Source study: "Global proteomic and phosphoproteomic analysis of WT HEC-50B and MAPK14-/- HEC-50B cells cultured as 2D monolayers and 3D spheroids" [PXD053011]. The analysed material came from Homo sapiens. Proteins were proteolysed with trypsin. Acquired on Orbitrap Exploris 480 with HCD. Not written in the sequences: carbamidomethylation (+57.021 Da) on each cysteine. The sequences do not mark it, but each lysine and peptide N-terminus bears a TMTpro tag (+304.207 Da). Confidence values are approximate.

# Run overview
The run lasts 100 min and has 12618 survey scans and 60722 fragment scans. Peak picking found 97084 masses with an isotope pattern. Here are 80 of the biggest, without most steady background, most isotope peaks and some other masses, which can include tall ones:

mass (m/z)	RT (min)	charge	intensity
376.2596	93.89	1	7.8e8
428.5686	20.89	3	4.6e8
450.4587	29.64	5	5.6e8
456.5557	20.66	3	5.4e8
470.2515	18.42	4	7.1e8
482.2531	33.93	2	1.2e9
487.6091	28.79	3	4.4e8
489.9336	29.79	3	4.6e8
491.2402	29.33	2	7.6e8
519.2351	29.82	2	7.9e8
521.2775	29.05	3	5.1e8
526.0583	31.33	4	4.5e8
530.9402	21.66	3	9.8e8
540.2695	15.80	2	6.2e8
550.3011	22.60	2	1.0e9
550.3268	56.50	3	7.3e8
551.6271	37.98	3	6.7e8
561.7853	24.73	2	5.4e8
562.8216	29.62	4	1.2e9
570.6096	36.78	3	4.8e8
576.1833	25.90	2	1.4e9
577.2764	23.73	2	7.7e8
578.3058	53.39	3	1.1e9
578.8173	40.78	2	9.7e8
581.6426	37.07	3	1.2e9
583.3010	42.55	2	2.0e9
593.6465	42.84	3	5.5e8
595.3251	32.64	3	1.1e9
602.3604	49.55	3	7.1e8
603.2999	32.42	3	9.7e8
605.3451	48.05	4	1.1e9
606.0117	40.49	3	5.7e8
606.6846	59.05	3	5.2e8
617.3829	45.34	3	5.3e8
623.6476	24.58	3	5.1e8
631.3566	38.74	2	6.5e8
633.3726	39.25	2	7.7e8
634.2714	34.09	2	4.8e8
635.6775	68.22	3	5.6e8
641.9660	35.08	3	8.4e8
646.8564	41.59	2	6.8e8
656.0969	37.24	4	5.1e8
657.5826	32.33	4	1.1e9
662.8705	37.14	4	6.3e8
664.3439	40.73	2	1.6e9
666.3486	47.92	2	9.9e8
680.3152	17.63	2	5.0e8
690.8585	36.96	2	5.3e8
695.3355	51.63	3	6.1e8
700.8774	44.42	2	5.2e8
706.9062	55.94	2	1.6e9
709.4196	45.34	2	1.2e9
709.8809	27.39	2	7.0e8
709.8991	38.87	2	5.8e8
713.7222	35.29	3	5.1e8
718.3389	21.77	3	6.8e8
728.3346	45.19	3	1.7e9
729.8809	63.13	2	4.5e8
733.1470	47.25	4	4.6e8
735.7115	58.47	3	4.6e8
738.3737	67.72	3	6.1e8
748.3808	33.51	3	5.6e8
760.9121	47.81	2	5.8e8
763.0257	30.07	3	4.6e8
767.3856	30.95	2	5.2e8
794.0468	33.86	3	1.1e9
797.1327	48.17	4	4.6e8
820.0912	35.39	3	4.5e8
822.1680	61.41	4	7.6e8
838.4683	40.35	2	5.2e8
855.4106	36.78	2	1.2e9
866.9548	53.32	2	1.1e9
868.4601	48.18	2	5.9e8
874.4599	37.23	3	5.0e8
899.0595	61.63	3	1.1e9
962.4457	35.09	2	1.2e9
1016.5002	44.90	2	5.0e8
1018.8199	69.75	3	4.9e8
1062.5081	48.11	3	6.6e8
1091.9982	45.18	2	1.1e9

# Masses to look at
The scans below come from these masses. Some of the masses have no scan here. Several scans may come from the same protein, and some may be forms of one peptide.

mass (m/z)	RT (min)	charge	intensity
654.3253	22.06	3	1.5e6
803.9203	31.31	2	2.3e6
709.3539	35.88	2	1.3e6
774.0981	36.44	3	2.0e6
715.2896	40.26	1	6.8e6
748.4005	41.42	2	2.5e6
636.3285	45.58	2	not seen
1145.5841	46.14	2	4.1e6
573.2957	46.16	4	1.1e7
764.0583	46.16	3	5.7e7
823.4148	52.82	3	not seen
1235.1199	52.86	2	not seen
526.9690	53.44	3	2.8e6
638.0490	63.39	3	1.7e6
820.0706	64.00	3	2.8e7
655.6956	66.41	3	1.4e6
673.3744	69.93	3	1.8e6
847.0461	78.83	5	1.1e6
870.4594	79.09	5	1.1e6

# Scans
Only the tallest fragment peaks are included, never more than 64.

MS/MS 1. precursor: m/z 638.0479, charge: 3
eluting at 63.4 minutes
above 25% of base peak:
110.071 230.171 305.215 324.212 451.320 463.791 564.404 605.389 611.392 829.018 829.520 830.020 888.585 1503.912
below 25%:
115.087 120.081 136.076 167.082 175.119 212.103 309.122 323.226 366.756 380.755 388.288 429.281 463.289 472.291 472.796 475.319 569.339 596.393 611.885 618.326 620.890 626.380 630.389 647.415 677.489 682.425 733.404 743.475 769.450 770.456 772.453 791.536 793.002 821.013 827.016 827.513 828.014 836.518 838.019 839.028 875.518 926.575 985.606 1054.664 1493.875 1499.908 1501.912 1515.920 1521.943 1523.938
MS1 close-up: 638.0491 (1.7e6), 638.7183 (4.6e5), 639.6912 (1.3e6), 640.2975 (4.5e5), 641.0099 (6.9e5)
Annotated peaks: b6-H3PO4++ at 463.79; precursor-H3PO4+++ at 605.39; y1+ at 451.32; b3++ at 324.21; y2+ at 564.40; y5+ at 888.59; cleaved tag at 305.22; b4-NH3+ at 743.48; b3-NH3+ at 630.39; y3+ at 677.49; b8-H3PO4++ at 569.34; b5++ at 429.28; b8++ at 618.33; b10-H3PO4++ at 682.43; y7-H3PO4+ at 1054.66; b6-H3PO4+ at 926.58; b4++ at 380.76; y4+ at 791.54; b3+ at 647.42
Putative IDs:
- SVRIPS(ph)PNILK 99%

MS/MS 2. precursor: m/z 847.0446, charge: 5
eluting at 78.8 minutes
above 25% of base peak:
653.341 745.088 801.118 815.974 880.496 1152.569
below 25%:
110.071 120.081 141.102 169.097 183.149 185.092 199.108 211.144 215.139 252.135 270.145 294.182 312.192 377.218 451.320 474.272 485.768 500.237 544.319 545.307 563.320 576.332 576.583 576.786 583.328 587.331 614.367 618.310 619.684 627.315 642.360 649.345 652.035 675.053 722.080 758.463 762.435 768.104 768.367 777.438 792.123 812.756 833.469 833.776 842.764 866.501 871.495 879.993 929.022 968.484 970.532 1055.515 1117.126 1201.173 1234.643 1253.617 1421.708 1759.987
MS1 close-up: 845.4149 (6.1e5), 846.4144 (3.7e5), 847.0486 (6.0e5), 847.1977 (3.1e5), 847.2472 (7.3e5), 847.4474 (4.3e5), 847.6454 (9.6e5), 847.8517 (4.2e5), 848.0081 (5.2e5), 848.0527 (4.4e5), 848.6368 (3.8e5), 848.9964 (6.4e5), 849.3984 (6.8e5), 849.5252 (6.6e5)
Annotated peaks: y5+ at 653.34; b10++ at 880.50; y10+ at 1152.57; b9++ at 815.97; b11+++ at 619.68; b10+++ at 587.33; b12+++ at 652.04; y13+ at 1421.71; int(PA) at 169.10; int(PL-CO) at 183.15; int(PLT) at 312.19; b9+++ at 544.32; b5+ at 833.47; int(TPA) at 270.15; int(PL) at 211.14; b11++ at 929.02; imm(H) at 110.07; y9+ at 1055.52; int(PLT-H2O) at 294.18; y6+ at 768.37; b17+++ at 833.78; y8+ at 968.48; b6++ at 485.77; int(PA-CO) at 141.10; y10++ at 576.79; b4+ at 762.44; int(PSSLD) at 500.24; int(TPA-H2O) at 252.14; b15-H3PO4++ at 1117.13; y11+ at 1253.62; b3+ at 649.35; b6+ at 970.53; b17-H3PO4++ at 1201.17; int(LT) at 215.14; imm(F) at 120.08; int(PS) at 185.09; y11-H2O++ at 618.31; b10-H2O++ at 871.50; b10+ at 1759.99; b14+++ at 722.08; int(TP) at 199.11; y11++ at 627.32; b8++ at 758.46
Putative IDs:
- ESQLAHIKDEPPPLS(ph)PAPLTPATPSSLDPFFSR 95%

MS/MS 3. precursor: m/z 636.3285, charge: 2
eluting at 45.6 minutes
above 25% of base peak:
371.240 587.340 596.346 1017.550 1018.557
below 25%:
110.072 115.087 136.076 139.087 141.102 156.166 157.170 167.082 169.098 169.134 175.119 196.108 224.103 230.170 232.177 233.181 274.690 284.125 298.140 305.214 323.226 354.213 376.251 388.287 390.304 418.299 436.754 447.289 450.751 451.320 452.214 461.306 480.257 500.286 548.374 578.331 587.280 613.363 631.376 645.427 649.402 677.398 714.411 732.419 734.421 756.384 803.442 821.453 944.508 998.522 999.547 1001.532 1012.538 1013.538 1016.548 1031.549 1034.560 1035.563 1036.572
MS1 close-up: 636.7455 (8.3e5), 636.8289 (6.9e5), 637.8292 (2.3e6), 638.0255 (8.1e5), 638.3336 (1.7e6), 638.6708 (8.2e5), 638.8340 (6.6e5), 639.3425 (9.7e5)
Annotated peaks: precursor-H3PO4++ at 587.34; y6-H3PO4+ at 596.35; y3+ at 371.24; y1+ at 175.12; b5-H3PO4+ at 803.44; cleaved tag at 305.21; b3+ at 677.40; b2+ at 578.33; b1+ at 418.30; y7-H3PO4+ at 756.38; y3-NH3+ at 354.21; a1+ at 390.30; b4+ at 734.42; a3+ at 649.40
Putative IDs:
- LCVGS(ph)PVR 99%

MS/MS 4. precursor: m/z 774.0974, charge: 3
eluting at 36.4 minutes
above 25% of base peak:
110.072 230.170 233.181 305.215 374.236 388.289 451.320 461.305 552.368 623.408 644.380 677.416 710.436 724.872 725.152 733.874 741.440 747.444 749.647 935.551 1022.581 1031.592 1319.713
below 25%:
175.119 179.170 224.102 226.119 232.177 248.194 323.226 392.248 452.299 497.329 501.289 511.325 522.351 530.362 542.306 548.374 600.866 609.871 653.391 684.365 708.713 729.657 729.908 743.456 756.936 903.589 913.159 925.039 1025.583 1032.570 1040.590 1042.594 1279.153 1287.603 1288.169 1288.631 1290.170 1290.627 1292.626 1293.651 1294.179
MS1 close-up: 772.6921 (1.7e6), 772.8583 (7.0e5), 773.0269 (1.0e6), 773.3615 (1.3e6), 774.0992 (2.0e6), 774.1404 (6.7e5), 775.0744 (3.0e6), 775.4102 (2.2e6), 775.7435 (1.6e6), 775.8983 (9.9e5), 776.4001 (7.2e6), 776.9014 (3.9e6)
Annotated peaks: y1+ at 451.32; y6+ at 935.55; precursor-H3PO4+++ at 741.44; cleaved tag at 305.22; y4+ at 710.44; y10+ at 1319.71; y2+ at 552.37; y3+ at 623.41; y7+ at 1022.58; b7-H3PO4++ at 644.38; y12++ at 925.04; b9-H3PO4++ at 756.94; b3-H3PO4++ at 452.30; b3++ at 501.29; b6-H3PO4++ at 600.87; b3-H3PO4+ at 903.59; b7-H2O++ at 684.37
Putative IDs:
- S(ph)PKPAESPQSATK 99%

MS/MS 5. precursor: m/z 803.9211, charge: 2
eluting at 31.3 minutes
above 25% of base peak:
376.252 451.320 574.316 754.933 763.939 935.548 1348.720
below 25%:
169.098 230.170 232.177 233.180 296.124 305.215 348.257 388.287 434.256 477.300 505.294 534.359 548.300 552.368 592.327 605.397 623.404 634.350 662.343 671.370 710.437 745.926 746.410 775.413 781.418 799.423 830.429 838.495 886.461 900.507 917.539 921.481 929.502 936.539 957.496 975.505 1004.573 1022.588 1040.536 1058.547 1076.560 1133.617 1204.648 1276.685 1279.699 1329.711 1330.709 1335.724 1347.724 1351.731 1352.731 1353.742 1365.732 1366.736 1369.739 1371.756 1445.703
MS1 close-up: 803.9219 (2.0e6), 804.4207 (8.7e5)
Against scan 4, this peptide measures about 713.44 Da lighter. The peaks in common include that scan's y1+, y2+, y3+, y4+ and y6+.
Annotated peaks: precursor-H3PO4++ at 754.93; b3-H3PO4+ at 574.32; y6+ at 935.55; b1+ at 376.25; y1+ at 451.32; y4+ at 710.44; y2+ at 552.37; b2+ at 505.29; y3+ at 623.40; cleaved tag at 305.22; b7-H3PO4+ at 957.50; b5-H3PO4+ at 799.42; y7-H3PO4+ at 1004.57; y8-H3PO4+ at 1133.62; a1+ at 348.26; b8-H3PO4+ at 1058.55; y6-H2O+ at 917.54; y5+ at 838.50; b4-H3PO4+ at 671.37; b6-H3PO4+ at 886.46; a2+ at 477.30; y2-H2O+ at 534.36; y3-H2O+ at 605.40
Putative IDs:
- AES(ph)PQSATK 99%

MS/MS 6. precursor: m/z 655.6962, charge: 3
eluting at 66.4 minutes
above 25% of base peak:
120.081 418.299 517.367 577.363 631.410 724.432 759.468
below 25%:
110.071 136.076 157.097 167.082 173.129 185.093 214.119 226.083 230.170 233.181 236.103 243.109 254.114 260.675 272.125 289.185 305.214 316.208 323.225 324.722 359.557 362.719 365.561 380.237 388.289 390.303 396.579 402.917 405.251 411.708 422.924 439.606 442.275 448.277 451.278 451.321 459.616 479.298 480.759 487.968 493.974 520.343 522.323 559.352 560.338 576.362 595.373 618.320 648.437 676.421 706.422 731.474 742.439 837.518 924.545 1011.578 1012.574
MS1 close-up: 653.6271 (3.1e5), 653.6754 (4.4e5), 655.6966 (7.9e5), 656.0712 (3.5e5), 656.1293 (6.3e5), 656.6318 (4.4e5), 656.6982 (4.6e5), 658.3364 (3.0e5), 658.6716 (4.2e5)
Annotated peaks: y3-H3PO4+ at 577.36; b4+ at 759.47; b1+ at 418.30; b2+ at 517.37; b3+ at 631.41; y4-H3PO4+ at 724.43; imm(F) at 120.08; y1+ at 451.32; y2-H3PO4+ at 520.34; int(PSS-H2O) at 254.11; a4+ at 731.47; cleaved tag at 305.21; y3-H3PO4++ at 289.19; a1+ at 390.30; b4-NH3+ at 742.44; b7-H2O+ at 1012.57; y6-H3PO4+ at 924.55; y5-H3PO4+ at 837.52; int(PS-H2O) at 167.08; int(PS) at 185.09; y2-H3PO4++ at 260.68; int(NQ) at 243.11; y4-H3PO4++ at 362.72; int(PSS) at 272.13; int(PS-CO) at 157.10; y7-H3PO4+ at 1011.58; int(VN) at 214.12; y4++ at 411.71; y2+ at 618.32
Putative IDs:
- IVNQPSSLFGS(ph)K 99%

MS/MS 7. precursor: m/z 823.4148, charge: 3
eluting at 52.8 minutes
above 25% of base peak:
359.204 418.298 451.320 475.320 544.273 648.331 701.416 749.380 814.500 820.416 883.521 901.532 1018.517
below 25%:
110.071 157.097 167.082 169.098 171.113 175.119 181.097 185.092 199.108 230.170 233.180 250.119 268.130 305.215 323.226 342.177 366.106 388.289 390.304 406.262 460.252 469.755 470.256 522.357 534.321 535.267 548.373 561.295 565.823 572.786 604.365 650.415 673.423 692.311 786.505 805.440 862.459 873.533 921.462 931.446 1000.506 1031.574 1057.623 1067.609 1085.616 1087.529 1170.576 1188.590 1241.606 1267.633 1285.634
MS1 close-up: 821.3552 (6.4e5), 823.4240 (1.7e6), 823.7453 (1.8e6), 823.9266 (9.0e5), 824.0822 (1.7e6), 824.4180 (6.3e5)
Annotated peaks: b4+ at 701.42; y10+ at 1018.52; y5-NH3+ at 544.27; b6+ at 901.53; b1+ at 418.30; y7+ at 749.38; b5+ at 814.50; b2+ at 475.32; y8+ at 820.42; y6+ at 648.33; y3+ at 359.20; b6-H2O+ at 883.52; b8+ at 1085.62; int(SP) at 185.09; cleaved tag at 305.22; int(SP-H2O) at 167.08; int(SP-CO) at 157.10; a5+ at 786.51; y9+ at 921.46; int(PT) at 199.11; a4+ at 673.42; a6+ at 873.53; a1+ at 390.30; y11-H3PO4+ at 1087.53; y4+ at 460.25; int(PT-CO) at 171.11; y13++ at 692.31; y1+ at 175.12; int(PTS(ph)) at 366.11; y5+ at 561.30; y3-NH3+ at 342.18; y13-H3PO4+ at 1285.63; int(PT-H2O) at 181.10; a8+ at 1057.62; y12-H3PO4+ at 1188.59; y10-H2O+ at 1000.51; b8-H2O+ at 1067.61
Putative IDs:
- LGPELSPSPTS(ph)PTATSTTPSR 98%

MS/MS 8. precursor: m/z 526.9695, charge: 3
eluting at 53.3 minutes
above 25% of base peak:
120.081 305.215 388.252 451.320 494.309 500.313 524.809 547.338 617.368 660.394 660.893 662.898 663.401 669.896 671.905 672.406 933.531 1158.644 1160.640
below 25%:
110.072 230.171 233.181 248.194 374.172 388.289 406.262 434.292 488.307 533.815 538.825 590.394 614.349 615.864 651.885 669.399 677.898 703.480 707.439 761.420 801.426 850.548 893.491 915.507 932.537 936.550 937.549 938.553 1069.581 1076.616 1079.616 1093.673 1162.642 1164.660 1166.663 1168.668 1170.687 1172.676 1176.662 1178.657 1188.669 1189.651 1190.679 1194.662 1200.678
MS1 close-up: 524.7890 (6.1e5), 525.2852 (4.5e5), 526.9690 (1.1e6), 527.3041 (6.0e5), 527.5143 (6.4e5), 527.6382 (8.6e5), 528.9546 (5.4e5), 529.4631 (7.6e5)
Annotated peaks: y6++ at 547.34; precursor-H3PO4+++ at 494.31; y1+ at 451.32; cleaved tag at 305.22; imm(F) at 120.08; y2-NH3+ at 590.39; y4++ at 434.29; b3-H3PO4+ at 614.35; y3-NH3+ at 703.48; y6-NH3++ at 538.83; y6+ at 1093.67; int(PEF) at 374.17; b4-H3PO4+ at 761.42; y4-NH3+ at 850.55
Putative IDs:
- T(ph)PEFLRK 99%

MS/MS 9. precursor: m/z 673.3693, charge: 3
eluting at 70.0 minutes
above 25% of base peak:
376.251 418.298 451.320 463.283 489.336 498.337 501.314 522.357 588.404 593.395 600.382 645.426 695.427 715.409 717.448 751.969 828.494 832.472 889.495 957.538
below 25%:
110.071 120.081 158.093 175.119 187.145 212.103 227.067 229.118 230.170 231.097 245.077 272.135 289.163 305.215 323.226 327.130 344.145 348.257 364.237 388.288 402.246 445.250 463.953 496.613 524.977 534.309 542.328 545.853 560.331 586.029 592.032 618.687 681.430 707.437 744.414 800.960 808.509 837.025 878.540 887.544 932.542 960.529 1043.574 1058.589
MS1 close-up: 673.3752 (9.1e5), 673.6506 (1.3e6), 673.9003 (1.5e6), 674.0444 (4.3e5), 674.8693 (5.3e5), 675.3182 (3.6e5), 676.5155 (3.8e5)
Annotated peaks: b3+ at 588.40; b2+ at 489.34; y6+ at 715.41; y5+ at 600.38; y7+ at 828.49; b6+ at 889.50; b4+ at 717.45; y4+ at 501.31; b1+ at 418.30; b5+ at 832.47; y8+ at 957.54; cleaved tag at 305.22; b7+ at 960.53; y3+ at 402.25; y1+ at 175.12; y9+ at 1058.59; int(TE) at 231.10; y2-NH3+ at 272.14; int(ED-H2O) at 227.07; int(ED) at 245.08; b8-H2O+ at 1043.57; y2+ at 289.16; a7+ at 932.54; int(VED) at 344.15; int(VE) at 229.12; y1-NH3+ at 158.09
Putative IDs:
- LAVEDGATEIDVVINR 90%

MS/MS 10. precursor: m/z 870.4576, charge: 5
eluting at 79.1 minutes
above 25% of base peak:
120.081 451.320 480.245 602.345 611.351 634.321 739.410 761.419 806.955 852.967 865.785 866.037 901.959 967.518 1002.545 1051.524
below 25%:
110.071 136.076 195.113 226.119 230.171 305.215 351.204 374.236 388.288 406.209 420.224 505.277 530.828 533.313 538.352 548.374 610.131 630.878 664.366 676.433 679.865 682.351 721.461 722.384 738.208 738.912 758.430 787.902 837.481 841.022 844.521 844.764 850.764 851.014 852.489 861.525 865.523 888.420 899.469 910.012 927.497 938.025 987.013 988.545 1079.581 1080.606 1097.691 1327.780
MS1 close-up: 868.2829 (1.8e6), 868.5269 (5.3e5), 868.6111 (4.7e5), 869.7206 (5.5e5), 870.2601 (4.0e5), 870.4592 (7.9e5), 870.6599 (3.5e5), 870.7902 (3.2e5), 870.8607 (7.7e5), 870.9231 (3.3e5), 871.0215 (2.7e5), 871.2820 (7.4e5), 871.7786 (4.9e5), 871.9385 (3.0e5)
Annotated peaks: y1+ at 451.32; y2+ at 611.35; b13-H3PO4++ at 1002.55; y3+ at 739.41; y11++ at 806.96; b10-H3PO4++ at 852.97; b3-H3PO4+ at 602.35; int(PPGVE) at 480.25; b13++ at 1051.52; b10++ at 901.96; y5+ at 967.52; y3-NH3+ at 722.38; int(PPQLLD) at 664.37; b15-H3PO4++ at 1079.58; y4+ at 852.49; int(PGPPGV) at 505.28; cleaved tag at 305.22; y10++ at 758.43; b6++ at 679.87; b12-H3PO4++ at 938.03; b6-H3PO4++ at 630.88; int(PPPQ) at 420.22; int(PQ) at 226.12; int(PGPPG) at 406.21; y6+ at 1080.61; int(PPGV) at 351.20; b12++ at 987.01; b8++ at 787.90; b8-H3PO4++ at 738.91; int(PPPQL) at 533.31; int(PP) at 195.11
Putative IDs:
- DIS(ph)PEKSELDLGEPGPPGVEPPPQLLDIQCK via the M+1 peak 99%

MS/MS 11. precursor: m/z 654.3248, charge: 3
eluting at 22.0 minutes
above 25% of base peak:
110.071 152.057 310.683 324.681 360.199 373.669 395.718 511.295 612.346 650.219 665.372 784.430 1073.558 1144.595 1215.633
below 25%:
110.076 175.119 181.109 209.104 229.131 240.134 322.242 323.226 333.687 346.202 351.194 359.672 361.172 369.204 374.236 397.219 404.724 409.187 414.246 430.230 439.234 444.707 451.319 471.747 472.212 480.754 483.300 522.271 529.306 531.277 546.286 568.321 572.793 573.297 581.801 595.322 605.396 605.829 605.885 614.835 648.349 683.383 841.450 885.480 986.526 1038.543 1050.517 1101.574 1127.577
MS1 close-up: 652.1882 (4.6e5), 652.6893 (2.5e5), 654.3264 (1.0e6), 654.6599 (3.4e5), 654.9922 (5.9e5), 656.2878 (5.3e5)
Annotated peaks: imm(H) at 110.07; b2-H3PO4+ at 511.30; y6+ at 612.35; b3-H3PO4++ at 324.68; b4-H3PO4++ at 360.20; y12+ at 1144.60; y13+ at 1215.63; y7-H2O+ at 665.37; b3++ at 373.67; b5-H3PO4++ at 395.72; y11+ at 1073.56; y8+ at 784.43; y7+ at 683.38; y1+ at 175.12; y9+ at 885.48; y4-NH3+ at 397.22; y10+ at 986.53; int(ASTT) at 361.17; y4+ at 414.25; b6-H3PO4++ at 439.23; int(HA) at 209.10; y6-NH3+ at 595.32; b5++ at 444.71; b4++ at 409.19; b1+ at 472.21; int(PAA) at 240.13; y2-NH3+ at 229.13; b3-H3PO4+ at 648.35; int(HA-CO) at 181.11; y12-NH3+ at 1127.58
Putative IDs:
- S(ph)HHAASTTTAPTPAAR 99%

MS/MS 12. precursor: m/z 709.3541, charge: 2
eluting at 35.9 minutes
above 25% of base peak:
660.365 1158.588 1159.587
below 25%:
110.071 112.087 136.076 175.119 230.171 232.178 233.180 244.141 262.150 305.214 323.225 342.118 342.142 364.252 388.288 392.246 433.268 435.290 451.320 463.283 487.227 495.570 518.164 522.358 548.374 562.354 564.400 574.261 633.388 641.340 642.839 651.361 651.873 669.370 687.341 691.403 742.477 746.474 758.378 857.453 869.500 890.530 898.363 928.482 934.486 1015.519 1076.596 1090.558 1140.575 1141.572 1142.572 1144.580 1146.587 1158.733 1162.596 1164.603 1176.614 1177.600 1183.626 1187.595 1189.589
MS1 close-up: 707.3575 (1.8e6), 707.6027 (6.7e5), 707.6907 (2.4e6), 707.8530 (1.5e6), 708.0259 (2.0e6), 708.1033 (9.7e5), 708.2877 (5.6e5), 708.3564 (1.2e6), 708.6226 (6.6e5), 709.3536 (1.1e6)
Annotated peaks: precursor-H3PO4++ at 660.37; b4+ at 633.39; cleaved tag at 305.21; y1+ at 175.12; b3+ at 562.35; y2-H3PO4+ at 244.14; b5+ at 746.47; b1+ at 392.25; imm(R-NH3) at 112.09; b2+ at 463.28; y10-H3PO4+ at 928.48; y9-H3PO4+ at 857.45; y6-H3PO4+ at 574.26; b9+ at 1076.60; y5-H3PO4+ at 487.23; a1+ at 364.25; y7-H3PO4+ at 687.34; y8-H3PO4+ at 758.38; a2+ at 435.29; y2+ at 342.12; b7+ at 890.53
Putative IDs:
- SAVAISGADS(ph)R 99%

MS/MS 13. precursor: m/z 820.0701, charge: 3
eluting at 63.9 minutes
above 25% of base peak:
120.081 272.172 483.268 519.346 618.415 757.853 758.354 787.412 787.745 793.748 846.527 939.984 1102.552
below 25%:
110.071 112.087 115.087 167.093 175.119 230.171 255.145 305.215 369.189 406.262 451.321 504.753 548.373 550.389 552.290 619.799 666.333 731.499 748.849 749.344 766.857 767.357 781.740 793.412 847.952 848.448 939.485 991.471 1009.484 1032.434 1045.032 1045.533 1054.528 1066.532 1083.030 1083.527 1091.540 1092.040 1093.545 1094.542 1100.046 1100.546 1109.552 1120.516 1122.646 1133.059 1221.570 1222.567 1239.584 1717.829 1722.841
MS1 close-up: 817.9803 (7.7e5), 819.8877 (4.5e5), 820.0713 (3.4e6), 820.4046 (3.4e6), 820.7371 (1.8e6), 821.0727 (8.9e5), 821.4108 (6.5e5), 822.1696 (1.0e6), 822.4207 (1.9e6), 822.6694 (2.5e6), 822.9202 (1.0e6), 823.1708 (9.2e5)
Annotated peaks: precursor-H3PO4+++ M+1 at 787.75; y4+ at 483.27; y2+ at 272.17; b5+ at 846.53; precursor-H3PO4+++ at 787.41; b3+ at 618.42; y13-H3PO4++ M+1 at 758.35; y13-H3PO4++ at 757.85; b14-H3PO4++ M+1 at 939.98; b2+ at 519.35; imm(F) at 120.08; y2-NH3+ at 255.15; b14-H3PO4++ at 939.49; y1+ at 175.12; b1+ at 406.26; b4+ at 731.50; b16-H3PO4++ M+1 at 1045.53; y11-H3PO4++ at 619.80; y9-H3PO4++ at 504.75; y6-H3PO4+ at 666.33; y5-H3PO4+ at 552.29; cleaved tag at 305.22; imm(R-NH3) at 112.09; b7+ at 1122.65; b12++ M+1 at 848.45; y3-NH3+ at 369.19; y8-NH3+ at 1032.43; b16-H3PO4++ at 1045.03; b12++ at 847.95
Putative IDs:
- TLVLDFETEGERNS(ph)PNPR 99%

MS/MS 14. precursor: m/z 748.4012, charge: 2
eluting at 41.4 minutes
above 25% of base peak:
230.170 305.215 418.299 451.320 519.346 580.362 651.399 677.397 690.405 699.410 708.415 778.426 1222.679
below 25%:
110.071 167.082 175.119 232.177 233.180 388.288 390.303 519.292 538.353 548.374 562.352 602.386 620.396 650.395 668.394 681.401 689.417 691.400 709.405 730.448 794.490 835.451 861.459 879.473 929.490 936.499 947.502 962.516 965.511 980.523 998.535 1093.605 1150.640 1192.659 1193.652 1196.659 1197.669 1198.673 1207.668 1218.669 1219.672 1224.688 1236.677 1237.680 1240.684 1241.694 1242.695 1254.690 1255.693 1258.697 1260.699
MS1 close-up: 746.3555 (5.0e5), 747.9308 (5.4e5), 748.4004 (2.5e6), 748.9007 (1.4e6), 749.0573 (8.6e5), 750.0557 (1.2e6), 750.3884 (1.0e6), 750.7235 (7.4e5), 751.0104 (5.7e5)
Annotated peaks: precursor-H3PO4++ at 699.41; y1+ at 451.32; cleaved tag at 305.22; y2+ at 580.36; b1+ at 418.30; b2+ at 519.35; y4-H3PO4+ at 778.43; a1+ at 390.30; y3+ at 709.41; y6-H3PO4+ at 980.52; y5-H3PO4+ at 879.47; b4-H3PO4+ at 689.42; b3+ at 620.40; b6-H3PO4+ at 947.50; y2-H2O+ at 562.35; b3-H2O+ at 602.39; y3-H2O+ at 691.40
Putative IDs:
- LTTS(ph)EEK 90%

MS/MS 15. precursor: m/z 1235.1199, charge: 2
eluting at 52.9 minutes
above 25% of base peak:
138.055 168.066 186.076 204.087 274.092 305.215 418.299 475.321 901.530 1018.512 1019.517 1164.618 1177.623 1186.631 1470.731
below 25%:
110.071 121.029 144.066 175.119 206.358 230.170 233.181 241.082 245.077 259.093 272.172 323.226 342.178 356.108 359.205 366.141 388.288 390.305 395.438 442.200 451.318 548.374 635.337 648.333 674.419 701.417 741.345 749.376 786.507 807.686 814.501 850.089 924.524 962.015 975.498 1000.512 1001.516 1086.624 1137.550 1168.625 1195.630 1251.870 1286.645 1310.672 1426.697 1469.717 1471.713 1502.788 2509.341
Annotated peaks: y10+ M+1 at 1019.52; b1+ at 418.30; y10+ at 1018.51; cleaved tag at 305.22; b2+ at 475.32; b6+ at 901.53; y15-H3PO4+ M+1 at 1470.73; b4+ at 701.42; a1+ at 390.31; b5+ at 814.50; y3+ at 359.21; y1+ at 175.12; y6+ at 648.33; y10-H2O+ M+1 at 1001.52; a5+ at 786.51; y10-H2O+ at 1000.51; y7+ at 749.38; y15-H3PO4+ at 1469.72; y3-NH3+ at 342.18
Putative IDs:
- LGPELSPSPTS(ph)PTATSTTPSR via the M+1 peak 50%
- LGPELSPS(ph)PTSPTATSTTPSR via the M+1 peak 40%
- LGPELS(ph)PSPTSPTATSTTPSR via the M+1 peak 5%
Localization is not certain.

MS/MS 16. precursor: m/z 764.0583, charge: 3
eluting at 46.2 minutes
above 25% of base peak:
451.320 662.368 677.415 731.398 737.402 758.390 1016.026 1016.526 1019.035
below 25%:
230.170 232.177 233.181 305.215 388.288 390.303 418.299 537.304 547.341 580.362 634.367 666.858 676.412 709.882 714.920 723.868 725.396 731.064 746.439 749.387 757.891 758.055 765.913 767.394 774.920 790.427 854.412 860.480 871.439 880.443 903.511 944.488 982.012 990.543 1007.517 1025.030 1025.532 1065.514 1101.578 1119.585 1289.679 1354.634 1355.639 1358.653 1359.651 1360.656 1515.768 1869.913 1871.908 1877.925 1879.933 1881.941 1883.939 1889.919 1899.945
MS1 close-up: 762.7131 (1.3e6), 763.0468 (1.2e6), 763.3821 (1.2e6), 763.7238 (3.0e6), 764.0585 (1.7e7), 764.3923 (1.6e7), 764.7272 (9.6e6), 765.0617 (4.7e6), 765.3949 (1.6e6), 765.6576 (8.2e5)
Annotated peaks: precursor-H3PO4+++ at 731.40; y3+ at 677.42; b3+ at 662.37; y1+ at 451.32; b4+ at 790.43; cleaved tag at 305.22; y11-H3PO4++ at 765.91; b1+ at 418.30; b9++ at 666.86; b5+ at 903.51; b2+ at 547.34; b7+ at 1119.59; a1+ at 390.30; a3+ at 634.37; b6+ at 990.54; y7-H3PO4++ at 537.30; y2+ at 580.36; y4-H3PO4+ at 746.44; b11-H3PO4+ at 1515.77; y5-H3PO4+ at 860.48; precursor-H2O+++ at 758.06; b13-H3PO4++ at 871.44; y9-H3PO4+ at 1289.68; b7-H2O+ at 1101.58
Putative IDs:
- LEDQLSEGRNS(ph)PEK 99%

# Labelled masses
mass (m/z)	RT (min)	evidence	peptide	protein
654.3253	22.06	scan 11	S(ph)HHAASTTTAPTPAAR	HUWE1
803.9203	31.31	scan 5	AES(ph)PQSATK	ZNF318
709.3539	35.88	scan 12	SAVAISGADS(ph)R	HUWE1
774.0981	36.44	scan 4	S(ph)PKPAESPQSATK	ZNF318
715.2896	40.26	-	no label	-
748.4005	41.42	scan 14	LTTS(ph)EEK	HUWE1
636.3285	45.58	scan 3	LCVGS(ph)PVR	HUWE1
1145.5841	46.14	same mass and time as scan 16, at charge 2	LEDQLSEGRNS(ph)PEK	ZNF318
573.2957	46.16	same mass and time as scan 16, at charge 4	LEDQLSEGRNS(ph)PEK	ZNF318
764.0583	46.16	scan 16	LEDQLSEGRNS(ph)PEK	ZNF318
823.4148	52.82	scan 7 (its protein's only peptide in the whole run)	LGPELSPSPTS(ph)PTATSTTPSR	ZFP36 (rests on one peptide)
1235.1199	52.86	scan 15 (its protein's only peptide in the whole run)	LGPELSPSPTS(ph)PTATSTTPSR via the M+1 peak (site uncertain)	ZFP36 (rests on one peptide)
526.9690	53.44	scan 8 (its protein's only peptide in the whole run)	T(ph)PEFLRK	EEF1G (rests on one peptide)
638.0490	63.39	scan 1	SVRIPS(ph)PNILK	ZNF318
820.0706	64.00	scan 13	TLVLDFETEGERNS(ph)PNPR	ZNF318
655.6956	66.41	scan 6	IVNQPSSLFGS(ph)K	HUWE1
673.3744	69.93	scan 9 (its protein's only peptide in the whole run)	LAVEDGATEIDVVINR	DERA (rests on one peptide)
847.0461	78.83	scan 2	ESQLAHIKDEPPPLS(ph)PAPLTPATPSSLDPFFSR	HUWE1
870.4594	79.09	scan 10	DIS(ph)PEKSELDLGEPGPPGVEPPPQLLDIQCK via the M+1 peak	ZNF318

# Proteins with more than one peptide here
- Scans 1, 4, 5, 10, 13 and 16: 6 peptides of Zinc finger protein 318 (ZNF318, Q5VUA4). These scans cover residues 1037-1049, 1233-1246, 1711-1741 and 2078-2106 of its 2279 residues.
- Scans 2, 3, 6, 11, 12 and 14: 6 peptides of E3 ubiquitin-protein ligase HUWE1 (HUWE1, Q7Z6Z7). These scans cover residues 1073-1080, 1084-1099, 2256-2267, 2931-2941, 3245-3251 and 3905-3937 of its 4374 residues.